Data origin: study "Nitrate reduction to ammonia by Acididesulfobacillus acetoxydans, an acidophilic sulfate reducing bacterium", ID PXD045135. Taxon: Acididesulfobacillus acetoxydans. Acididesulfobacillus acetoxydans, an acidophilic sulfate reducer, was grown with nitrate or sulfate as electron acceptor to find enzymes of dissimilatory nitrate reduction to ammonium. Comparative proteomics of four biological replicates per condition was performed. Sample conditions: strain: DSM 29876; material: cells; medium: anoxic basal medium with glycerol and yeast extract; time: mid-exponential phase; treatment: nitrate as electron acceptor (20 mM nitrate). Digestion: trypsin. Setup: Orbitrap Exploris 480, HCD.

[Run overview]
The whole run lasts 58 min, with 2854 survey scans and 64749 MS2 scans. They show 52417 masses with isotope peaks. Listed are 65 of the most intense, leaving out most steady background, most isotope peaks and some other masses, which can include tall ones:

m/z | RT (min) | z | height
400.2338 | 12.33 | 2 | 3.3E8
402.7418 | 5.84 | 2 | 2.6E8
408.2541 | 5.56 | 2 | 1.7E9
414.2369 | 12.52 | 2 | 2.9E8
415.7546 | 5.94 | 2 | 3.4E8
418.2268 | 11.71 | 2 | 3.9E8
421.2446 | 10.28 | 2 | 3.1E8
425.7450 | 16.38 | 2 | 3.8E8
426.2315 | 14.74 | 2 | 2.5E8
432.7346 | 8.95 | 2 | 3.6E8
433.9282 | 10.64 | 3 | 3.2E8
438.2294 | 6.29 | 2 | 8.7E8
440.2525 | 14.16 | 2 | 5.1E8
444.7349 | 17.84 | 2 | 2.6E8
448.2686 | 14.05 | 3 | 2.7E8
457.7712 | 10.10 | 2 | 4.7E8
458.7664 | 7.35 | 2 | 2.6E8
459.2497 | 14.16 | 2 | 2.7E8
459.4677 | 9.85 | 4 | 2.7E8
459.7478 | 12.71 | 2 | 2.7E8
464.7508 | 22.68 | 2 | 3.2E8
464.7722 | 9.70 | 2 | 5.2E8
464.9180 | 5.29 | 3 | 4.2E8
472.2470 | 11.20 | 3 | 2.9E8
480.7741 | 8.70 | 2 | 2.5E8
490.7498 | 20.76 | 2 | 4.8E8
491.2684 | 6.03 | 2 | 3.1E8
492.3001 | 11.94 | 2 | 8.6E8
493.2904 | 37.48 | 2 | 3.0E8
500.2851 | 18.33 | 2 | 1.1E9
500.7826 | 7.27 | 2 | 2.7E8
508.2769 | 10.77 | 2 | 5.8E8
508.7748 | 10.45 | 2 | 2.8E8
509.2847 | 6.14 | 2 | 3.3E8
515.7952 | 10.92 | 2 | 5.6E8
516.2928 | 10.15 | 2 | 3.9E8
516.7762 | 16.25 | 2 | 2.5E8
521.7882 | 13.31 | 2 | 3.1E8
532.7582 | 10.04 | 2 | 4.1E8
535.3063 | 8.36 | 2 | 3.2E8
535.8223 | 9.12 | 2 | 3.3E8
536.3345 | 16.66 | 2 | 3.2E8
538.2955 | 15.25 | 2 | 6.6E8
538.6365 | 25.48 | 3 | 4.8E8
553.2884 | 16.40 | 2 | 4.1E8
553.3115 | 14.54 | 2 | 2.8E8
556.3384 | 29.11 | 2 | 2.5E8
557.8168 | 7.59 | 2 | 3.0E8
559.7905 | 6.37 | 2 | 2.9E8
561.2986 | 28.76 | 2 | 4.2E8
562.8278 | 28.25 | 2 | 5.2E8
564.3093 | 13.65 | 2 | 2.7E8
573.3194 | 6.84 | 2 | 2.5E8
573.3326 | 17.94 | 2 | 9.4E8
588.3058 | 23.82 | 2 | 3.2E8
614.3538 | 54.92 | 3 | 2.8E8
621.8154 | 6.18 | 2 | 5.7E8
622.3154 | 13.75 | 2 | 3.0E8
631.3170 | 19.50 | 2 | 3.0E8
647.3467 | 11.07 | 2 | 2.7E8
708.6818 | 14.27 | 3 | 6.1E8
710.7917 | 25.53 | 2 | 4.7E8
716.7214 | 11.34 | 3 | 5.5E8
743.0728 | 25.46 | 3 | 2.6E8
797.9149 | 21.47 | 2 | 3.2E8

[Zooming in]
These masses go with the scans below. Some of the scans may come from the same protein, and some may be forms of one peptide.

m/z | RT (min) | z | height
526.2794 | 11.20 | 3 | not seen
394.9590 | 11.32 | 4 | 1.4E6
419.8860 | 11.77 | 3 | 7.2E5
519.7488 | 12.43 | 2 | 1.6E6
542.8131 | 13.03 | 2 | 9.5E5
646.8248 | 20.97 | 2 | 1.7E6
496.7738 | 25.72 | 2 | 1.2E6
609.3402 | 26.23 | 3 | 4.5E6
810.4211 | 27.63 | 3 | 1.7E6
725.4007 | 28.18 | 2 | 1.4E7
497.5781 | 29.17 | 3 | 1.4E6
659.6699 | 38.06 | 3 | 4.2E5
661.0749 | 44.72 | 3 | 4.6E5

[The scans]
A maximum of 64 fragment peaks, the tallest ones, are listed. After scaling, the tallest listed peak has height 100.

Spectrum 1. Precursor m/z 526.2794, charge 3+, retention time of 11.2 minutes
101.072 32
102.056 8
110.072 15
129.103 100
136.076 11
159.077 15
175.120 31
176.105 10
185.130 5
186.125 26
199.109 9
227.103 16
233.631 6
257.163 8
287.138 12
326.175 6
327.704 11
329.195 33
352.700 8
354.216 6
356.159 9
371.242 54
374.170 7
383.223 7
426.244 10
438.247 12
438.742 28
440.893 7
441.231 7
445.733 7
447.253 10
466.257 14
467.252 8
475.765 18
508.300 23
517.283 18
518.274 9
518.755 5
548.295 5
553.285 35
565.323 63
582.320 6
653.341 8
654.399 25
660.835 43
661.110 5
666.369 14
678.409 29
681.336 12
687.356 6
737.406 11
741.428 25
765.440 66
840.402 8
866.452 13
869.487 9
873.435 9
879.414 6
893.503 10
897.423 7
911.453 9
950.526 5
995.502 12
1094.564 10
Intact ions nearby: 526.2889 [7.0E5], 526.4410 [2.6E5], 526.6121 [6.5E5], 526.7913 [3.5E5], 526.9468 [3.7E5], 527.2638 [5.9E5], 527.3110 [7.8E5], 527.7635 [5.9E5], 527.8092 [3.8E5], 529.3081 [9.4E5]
Annotated peaks: 660.835 -> y12++, 553.285 -> y5, 329.195 -> y3, 101.072 -> a2, 175.120 -> y1, 110.072 -> Imm-H, 466.257 -> y4, 666.369 -> y6, 866.452 -> y8, 995.502 -> y9, 737.406 -> y7, 1094.564 -> y10, 911.453 -> b9, 840.402 -> b8, 102.056 -> Imm-E, 257.163 -> b3, 441.231 -> y12+++ M+1, 440.893 -> y12+++, 326.175 -> internal PEV, 582.320 -> b6, 354.216 -> b4, 233.631 -> y4++
Candidate: AGKPEVEEALSHPGR
Confidence in the match: very high, 99%
Could also be: none in contention

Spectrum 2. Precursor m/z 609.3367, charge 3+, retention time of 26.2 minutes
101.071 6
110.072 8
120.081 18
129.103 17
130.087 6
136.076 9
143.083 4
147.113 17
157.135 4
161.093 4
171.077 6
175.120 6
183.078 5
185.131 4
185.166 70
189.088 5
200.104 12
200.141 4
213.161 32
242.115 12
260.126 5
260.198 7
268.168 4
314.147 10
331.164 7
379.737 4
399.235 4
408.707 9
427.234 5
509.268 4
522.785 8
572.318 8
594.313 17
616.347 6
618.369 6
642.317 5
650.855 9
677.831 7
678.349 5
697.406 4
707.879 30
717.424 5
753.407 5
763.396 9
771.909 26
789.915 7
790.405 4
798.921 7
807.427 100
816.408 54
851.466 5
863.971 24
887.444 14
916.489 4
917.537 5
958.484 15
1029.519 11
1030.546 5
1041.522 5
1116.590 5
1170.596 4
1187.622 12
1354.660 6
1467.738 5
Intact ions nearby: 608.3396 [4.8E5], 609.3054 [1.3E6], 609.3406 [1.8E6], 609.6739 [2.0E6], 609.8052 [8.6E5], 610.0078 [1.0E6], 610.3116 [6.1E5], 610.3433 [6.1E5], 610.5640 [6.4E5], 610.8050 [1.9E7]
Annotated peaks: 807.427 -> y14++, 185.166 -> a2, 213.161 -> b2, 707.879 -> y12++, 771.909 -> y13++, 863.971 -> y15++, 129.103 -> y1-H2O, 147.113 -> y1, 594.313 -> y10++, 1187.622 -> y10, 200.104 -> internal AQ, 314.147 -> internal AQN, 763.396 -> y13-NH3++, 650.855 -> y11++, 798.921 -> y14-NH3++, 260.198 -> y2, 130.087 -> y1-NH3, 101.071 -> Imm-Q, 427.234 -> internal LAQN, 1116.590 -> y9, 143.083 -> internal AA, 185.131 -> internal LA, 157.135 -> internal LA-CO, 1170.596 -> y10-NH3
Candidate: VLAQNIAAERWENAIK
Confidence in the match: very high, 99%
Could also be: none in contention
Looks chimeric with: STAAAPSYFFR [z=2] - 175.120 -> y1, 189.088 -> b2, 260.126 -> b3, 331.164 -> b4, 816.408 -> y6, 887.444 -> y7, 958.484 -> y8, 1029.519 -> y9

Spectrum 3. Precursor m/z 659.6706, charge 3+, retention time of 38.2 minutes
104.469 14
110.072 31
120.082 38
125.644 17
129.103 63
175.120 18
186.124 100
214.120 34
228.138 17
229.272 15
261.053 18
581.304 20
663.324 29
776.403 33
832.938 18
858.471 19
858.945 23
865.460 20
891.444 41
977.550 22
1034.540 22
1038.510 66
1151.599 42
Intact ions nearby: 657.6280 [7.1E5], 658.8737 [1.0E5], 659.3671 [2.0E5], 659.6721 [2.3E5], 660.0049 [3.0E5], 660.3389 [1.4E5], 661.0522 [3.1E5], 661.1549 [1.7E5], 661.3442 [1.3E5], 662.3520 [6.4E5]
Annotated peaks: 186.124 -> a2, 1038.510 -> y8, 1151.599 -> y9, 891.444 -> y7, 120.082 -> Imm-F, 214.120 -> b2, 776.403 -> y6, 110.072 -> Imm-H, 663.324 -> y5, 175.120 -> y1, 228.138 -> internal QV
Candidate: NVNVGDQVIFDITHSYR
Confidence in the match: high, 90%
Could also be: none in contention

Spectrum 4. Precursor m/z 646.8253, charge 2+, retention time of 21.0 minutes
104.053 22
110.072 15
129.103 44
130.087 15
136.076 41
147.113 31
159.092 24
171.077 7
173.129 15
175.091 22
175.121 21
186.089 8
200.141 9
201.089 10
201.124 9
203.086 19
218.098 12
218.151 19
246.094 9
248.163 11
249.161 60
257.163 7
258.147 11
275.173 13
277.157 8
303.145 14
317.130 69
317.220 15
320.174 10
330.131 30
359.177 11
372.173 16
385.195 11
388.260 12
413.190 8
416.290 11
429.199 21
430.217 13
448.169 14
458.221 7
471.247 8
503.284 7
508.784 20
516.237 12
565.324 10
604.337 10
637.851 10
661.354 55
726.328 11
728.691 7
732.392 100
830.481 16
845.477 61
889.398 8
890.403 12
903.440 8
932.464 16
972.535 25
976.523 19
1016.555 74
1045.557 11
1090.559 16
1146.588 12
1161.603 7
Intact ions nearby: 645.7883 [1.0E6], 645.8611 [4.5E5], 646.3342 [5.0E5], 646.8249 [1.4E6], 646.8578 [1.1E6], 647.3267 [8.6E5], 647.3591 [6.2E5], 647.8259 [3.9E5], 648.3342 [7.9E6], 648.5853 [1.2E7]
Annotated peaks: 732.392 -> y7, 317.130 -> b3, 845.477 -> y8, 661.354 -> y6, 129.103 -> y1-H2O, 147.113 -> y1, 104.053 -> Imm-M, 175.091 -> a2, 203.086 -> b2, 976.523 -> y9, 1090.559 -> y10, 130.087 -> y1-NH3, 448.169 -> b4, 430.217 -> internal ANML, 275.173 -> y2, 388.260 -> y3, 258.147 -> y2-NH3, 359.177 -> internal NML, 604.337 -> y5, 503.284 -> y4, 1161.603 -> y11, 257.163 -> y2-H2O
Candidate: MANMLAGTDIQK
Confidence in the match: very high, 99%
Could also be: none in contention

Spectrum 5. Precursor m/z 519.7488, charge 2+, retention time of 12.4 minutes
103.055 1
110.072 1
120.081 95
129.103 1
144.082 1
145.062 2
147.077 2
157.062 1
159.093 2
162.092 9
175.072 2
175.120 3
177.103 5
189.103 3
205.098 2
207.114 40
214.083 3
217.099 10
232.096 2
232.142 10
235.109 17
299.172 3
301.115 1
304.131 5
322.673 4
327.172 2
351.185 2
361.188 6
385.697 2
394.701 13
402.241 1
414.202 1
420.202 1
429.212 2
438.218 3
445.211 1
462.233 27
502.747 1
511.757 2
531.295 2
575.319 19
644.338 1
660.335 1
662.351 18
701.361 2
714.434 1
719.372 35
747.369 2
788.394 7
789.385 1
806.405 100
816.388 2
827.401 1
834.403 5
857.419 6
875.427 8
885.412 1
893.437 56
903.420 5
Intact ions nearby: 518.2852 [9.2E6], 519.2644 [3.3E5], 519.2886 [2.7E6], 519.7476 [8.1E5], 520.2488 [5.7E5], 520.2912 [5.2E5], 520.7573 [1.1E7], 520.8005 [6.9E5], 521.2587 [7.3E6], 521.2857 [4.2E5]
Annotated peaks: 120.081 -> Imm-F, 834.403 -> y7, 177.103 -> a2, 175.120 -> y1, 747.369 -> y6, 816.388 -> y7-H2O, 205.098 -> b2, 531.295 -> y4, 660.335 -> y5, 402.241 -> y3
Candidate: GFSSEENLR
Confidence in the match: very high, 99%
Could also be: none in contention

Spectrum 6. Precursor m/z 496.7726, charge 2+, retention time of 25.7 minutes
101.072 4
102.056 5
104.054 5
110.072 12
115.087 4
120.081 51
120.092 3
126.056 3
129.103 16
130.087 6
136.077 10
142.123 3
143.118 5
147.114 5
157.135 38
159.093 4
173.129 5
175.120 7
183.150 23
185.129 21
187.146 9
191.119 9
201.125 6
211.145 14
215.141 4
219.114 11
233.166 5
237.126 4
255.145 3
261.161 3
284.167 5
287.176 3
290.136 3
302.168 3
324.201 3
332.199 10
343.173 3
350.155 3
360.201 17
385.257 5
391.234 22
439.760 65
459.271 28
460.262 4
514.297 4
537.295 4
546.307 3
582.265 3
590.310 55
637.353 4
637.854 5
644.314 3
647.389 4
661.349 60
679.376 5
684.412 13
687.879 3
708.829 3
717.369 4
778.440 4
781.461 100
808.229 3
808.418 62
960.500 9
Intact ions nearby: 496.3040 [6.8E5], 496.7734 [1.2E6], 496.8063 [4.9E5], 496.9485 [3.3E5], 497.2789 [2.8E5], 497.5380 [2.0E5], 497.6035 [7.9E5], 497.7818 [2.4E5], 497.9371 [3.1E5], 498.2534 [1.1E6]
Annotated peaks: 808.418 -> y7, 661.349 -> y6, 590.310 -> y5, 120.081 -> Imm-F, 157.135 -> a2, 459.271 -> y4, 185.129 -> b2, 360.201 -> y3, 219.114 -> internal FA, 332.199 -> b3, 191.119 -> internal FA-CO, 175.120 -> y1, 104.054 -> Imm-M, 233.166 -> internal LF-CO, 343.173 -> y3-NH3, 261.161 -> internal LF, 350.155 -> internal FAM
Candidate: ALFAMVANR
Confidence in the match: very high, 99%
Could also be: none in contention

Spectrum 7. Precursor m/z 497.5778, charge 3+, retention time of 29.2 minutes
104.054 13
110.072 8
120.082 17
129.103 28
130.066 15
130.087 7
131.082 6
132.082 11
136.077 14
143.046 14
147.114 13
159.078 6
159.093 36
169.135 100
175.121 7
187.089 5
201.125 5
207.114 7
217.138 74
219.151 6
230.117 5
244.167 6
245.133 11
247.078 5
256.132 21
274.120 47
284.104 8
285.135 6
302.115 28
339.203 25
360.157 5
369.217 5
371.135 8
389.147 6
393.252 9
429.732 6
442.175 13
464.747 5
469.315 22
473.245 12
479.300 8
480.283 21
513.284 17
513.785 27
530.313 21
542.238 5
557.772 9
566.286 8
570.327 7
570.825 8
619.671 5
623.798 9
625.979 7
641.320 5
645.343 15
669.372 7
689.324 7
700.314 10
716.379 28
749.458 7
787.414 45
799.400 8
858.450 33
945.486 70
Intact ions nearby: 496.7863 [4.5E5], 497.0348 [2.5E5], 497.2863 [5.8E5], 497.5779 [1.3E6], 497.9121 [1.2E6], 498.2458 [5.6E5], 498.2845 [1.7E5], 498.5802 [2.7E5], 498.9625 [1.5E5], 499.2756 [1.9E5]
Annotated peaks: 217.138 -> a2, 945.486 -> y9, 274.120 -> internal WS, 787.414 -> y7, 159.093 -> Imm-W, 858.450 -> y8, 302.115 -> internal DW, 129.103 -> y1-H2O, 716.379 -> y6, 530.313 -> y4, 120.082 -> Imm-F, 513.284 -> y4-NH3, 645.343 -> y5, 147.114 -> y1, 104.054 -> Imm-M, 473.245 -> y9++, 245.133 -> b2, 557.772 -> y10-NH3++, 623.798 -> y11++, 393.252 -> y3, 110.072 -> Imm-H, 566.286 -> y10++, 371.135 -> internal DWS-H2O, 689.324 -> y12++, 130.087 -> y1-NH3, 389.147 -> internal DWS, 131.082 -> internal SA-CO, 159.078 -> internal SA, 285.135 -> internal HF, 429.732 -> y8++, 360.157 -> b3, 230.117 -> internal SAA, 247.078 -> internal MD
Candidate: LMDWSAAADHFVK
Confidence in the match: very high, 99%
Could also be: none in contention

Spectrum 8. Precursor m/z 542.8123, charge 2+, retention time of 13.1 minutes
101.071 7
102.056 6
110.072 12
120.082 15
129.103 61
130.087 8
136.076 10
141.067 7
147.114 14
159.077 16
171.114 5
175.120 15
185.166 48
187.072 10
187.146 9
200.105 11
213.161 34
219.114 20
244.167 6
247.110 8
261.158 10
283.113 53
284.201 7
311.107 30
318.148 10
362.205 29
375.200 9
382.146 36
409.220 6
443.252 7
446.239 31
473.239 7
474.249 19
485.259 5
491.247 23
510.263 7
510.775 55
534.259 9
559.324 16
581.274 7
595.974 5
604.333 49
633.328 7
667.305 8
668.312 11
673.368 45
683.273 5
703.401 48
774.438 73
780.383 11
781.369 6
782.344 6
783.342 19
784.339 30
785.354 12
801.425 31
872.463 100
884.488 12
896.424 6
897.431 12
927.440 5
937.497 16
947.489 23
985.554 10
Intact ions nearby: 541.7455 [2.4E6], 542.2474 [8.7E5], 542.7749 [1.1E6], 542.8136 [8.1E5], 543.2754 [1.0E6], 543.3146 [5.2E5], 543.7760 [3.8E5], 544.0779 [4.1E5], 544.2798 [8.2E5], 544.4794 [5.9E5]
Annotated peaks: 872.463 -> y8, 185.166 -> a2, 673.368 -> y6, 213.161 -> b2, 446.239 -> y4, 801.425 -> y7, 559.324 -> y5, 175.120 -> y1, 985.554 -> y9, 375.200 -> y3, 101.071 -> Imm-Q, 284.201 -> b3, 102.056 -> Imm-E
Candidate: VLAQNIAAER
Confidence in the match: very high, 99%
Could also be: none in contention
Looks chimeric with: M(+15.99)YAVIETGGK [z=2] - 147.114 -> y1, 261.158 -> y3, 311.107 -> b2, 362.205 -> y4, 382.146 -> b3, 491.247 -> y5, 604.333 -> y6, 703.401 -> y7, 774.438 -> y8

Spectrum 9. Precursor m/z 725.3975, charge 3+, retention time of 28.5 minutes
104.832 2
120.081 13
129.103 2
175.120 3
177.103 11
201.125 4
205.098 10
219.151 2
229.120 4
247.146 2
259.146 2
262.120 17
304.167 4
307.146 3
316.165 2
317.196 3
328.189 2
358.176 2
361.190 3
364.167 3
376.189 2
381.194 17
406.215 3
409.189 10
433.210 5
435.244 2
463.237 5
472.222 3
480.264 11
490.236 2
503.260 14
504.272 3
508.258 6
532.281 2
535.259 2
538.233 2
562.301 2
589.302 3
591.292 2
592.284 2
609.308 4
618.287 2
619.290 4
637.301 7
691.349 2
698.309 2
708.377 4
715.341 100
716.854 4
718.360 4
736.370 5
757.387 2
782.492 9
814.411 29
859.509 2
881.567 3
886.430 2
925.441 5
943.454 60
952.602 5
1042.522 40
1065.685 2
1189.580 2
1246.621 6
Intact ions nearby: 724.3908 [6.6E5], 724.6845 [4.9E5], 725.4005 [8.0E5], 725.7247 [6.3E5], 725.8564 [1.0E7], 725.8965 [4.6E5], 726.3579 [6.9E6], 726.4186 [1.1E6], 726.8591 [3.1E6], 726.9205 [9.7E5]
Annotated peaks: 175.120 -> y1, 757.387 -> y7, 859.509 -> b8, 886.430 -> y8
Candidate: LAPEHVLVLTSQEADADLPR
Confidence in the match: low, 60%
Could also be: something else (low, 40%)
Looks chimeric with: GFGFVEVPDGEAAR [z=2] - 205.098 -> b2, 262.120 -> b3, 317.196 -> y3, 409.189 -> b4, 503.260 -> y5, 508.258 -> b5, 618.287 -> y6, 637.301 -> b6, 715.341 -> y7, 736.370 -> b7, 814.411 -> y8, 943.454 -> y9, 1042.522 -> y10, 1189.580 -> y11

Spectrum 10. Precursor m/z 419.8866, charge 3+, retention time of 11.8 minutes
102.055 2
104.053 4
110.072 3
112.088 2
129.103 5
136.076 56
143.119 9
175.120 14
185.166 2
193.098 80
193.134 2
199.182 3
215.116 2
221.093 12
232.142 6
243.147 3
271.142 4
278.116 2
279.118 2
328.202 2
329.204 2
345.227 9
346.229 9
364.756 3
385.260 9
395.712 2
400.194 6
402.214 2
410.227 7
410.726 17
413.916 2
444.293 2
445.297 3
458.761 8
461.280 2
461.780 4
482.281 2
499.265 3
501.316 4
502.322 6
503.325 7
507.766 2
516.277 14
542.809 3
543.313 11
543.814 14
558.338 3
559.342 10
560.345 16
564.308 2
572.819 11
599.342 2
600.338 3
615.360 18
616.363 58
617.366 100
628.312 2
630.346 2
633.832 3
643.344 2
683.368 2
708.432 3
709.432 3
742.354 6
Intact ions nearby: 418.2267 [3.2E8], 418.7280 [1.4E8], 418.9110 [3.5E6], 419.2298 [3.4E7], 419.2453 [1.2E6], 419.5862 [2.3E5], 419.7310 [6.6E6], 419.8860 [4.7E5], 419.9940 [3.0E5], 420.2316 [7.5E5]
Annotated peaks: 175.120 -> y1, 385.260 -> y3, 742.354 -> b6, 400.194 -> b3, 104.053 -> Imm-M, 499.265 -> b4, 630.346 -> y5, 628.312 -> b5, 102.055 -> Imm-E, 112.088 -> Imm-R-NH3, 193.134 -> y3++
Candidate: RNEVENMPLR
Confidence in the match: high, 90%
Could also be: none in contention

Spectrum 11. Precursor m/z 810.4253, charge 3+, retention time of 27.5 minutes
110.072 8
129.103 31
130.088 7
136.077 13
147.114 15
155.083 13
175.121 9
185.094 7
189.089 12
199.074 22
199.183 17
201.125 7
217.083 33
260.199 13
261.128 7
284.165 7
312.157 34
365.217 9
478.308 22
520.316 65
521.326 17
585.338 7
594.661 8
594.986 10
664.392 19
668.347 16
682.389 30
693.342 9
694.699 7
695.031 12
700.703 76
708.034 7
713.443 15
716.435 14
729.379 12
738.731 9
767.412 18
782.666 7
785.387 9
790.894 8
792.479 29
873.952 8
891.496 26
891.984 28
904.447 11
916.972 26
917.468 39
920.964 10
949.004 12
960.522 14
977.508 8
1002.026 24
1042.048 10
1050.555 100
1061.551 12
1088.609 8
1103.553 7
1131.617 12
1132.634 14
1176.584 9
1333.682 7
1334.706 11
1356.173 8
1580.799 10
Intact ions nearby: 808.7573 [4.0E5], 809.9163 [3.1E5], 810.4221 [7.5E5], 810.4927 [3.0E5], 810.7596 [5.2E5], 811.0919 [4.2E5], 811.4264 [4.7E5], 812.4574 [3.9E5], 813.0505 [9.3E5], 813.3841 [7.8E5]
Annotated peaks: 1050.555 -> y19++, 700.703 -> y19+++, 520.316 -> y4, 917.468 -> y16++ M+1, 312.157 -> b3-H2O, 217.083 -> b2, 129.103 -> y1-H2O, 916.972 -> y16++, 1002.026 -> y18++, 199.074 -> b2-H2O, 147.114 -> y1, 716.435 -> y6, 260.199 -> y2, 136.077 -> Imm-Y, 189.089 -> a2, 1042.048 -> y19-NH3++, 1088.609 -> y9, 1333.682 -> y11, 130.088 -> y1-NH3
Candidate: DTLPGISQNAVMNKDEPVPYIK
Confidence in the match: very high, 99%
Could also be: none in contention

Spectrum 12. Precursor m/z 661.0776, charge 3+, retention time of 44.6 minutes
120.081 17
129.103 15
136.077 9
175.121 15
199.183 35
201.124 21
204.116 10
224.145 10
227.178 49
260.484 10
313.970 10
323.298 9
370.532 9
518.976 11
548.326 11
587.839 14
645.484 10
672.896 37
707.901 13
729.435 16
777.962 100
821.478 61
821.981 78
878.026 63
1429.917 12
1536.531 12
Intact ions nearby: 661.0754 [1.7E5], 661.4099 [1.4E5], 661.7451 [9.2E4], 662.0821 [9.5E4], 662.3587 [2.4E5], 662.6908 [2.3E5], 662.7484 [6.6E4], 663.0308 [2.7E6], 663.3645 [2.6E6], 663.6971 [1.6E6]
Annotated peaks: 777.962 -> y15++, 821.981 -> y16++ M+1, 878.026 -> y17++, 821.478 -> y16++, 227.178 -> b2, 672.896 -> y13++, 199.183 -> a2, 201.124 -> internal LS, 120.081 -> Imm-F, 729.435 -> y14++, 175.121 -> y1, 587.839 -> y11++
Candidate: LLLSPLGLSAGPLFSALRR
Confidence in the match: high, 90%
Could also be: none in contention

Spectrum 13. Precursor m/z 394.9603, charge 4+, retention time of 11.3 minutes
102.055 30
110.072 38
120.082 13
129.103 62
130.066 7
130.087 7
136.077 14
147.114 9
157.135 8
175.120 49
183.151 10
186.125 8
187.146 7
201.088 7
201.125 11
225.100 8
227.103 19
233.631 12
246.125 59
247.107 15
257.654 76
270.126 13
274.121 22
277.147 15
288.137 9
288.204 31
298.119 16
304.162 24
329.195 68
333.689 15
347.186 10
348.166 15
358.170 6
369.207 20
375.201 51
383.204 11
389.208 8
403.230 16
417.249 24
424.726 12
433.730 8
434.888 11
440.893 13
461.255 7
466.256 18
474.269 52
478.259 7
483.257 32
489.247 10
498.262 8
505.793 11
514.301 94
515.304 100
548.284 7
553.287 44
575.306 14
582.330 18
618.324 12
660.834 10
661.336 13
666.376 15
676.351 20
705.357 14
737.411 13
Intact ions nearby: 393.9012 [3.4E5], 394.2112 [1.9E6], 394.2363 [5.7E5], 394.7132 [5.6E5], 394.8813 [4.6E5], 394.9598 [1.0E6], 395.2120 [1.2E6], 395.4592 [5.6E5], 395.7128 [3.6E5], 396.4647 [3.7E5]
The same neutral mass as scan 1, at another charge and at about the same time. Shared peaks include scan 1's y3, y4, y4++, y5, y6, y7, y12++ and y12+++.
Annotated peaks: 329.195 -> y3, 175.120 -> y1, 553.287 -> y5, 110.072 -> Imm-H, 483.257 -> b5, 102.055 -> Imm-E, 369.207 -> y7++, 582.330 -> b6, 466.256 -> y4, 277.147 -> y5++, 333.689 -> y6++, 666.376 -> y6, 661.336 -> y12++ M+1, 120.082 -> b3-H2O++, 737.411 -> y7, 440.893 -> y12+++, 233.631 -> y4++, 424.726 -> y8-H2O++, 660.834 -> y12++, 489.247 -> y9-H2O++, 347.186 -> b7-H2O++, 433.730 -> y8++
Candidate: AGKPEVEEALSHPGR
Confidence in the match: very high, 99%
Could also be: none in contention

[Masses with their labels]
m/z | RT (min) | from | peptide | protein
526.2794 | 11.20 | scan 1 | AGKPEVEEALSHPGR | Transposase, IS4-like (A0A8S0W7H6)
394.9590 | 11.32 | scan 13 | AGKPEVEEALSHPGR | Transposase, IS4-like (A0A8S0W7H6)
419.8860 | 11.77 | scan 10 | RNEVENMPLR | CRISPR-associated protein, TM1812 family (A0A8S0VYA6)
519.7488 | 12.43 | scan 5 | GFSSEENLR | Transposase, IS4-like (A0A8S0W7H6)
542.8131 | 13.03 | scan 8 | VLAQNIAAER | CRISPR-associated protein, TM1812 family (A0A8S0VYA6)
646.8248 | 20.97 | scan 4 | MANMLAGTDIQK | CRISPR-associated protein, TM1812 family (A0A8S0VYA6)
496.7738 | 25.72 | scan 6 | ALFAMVANR | Transposase, IS4-like (A0A8S0W7H6)
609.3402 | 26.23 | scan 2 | VLAQNIAAERWENAIK | CRISPR-associated protein, TM1812 family (A0A8S0VYA6)
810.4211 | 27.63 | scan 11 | DTLPGISQNAVMNKDEPVPYIK | CRISPR-associated protein, TM1812 family (A0A8S0VYA6)
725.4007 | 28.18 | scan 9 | LAPEHVLVLTSQEADADLPR (uncertain) | CRISPR-associated protein, TM1812 family (A0A8S0VYA6), if the peptide is right
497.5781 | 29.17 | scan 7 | LMDWSAAADHFVK | CRISPR-associated protein, TM1812 family (A0A8S0VYA6)
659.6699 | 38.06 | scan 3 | NVNVGDQVIFDITHSYR | CRISPR-associated protein, TM1812 family (A0A8S0VYA6)
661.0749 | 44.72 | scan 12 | LLLSPLGLSAGPLFSALRR | CRISPR-associated protein, TM1812 family (A0A8S0VYA6)

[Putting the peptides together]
- Scans 1, 5, 6 and 13: 3 peptides of Transposase, IS4-like (DEACI_1422, A0A8S0W7H6). These scans cover residues 118-126, 277-285 and 302-316 of its 551 residues.
- Scans 2, 3, 4, 7, 8, 10, 11 and 12: 8 peptides of CRISPR-associated protein, TM1812 family (DEACI_0123, A0A8S0VYA6). These scans cover residues 116-132, 167-176, 191-203, 260-281, 294-305, 362-377 and 463-481 of its 603 residues. Scan 9 may belong here too.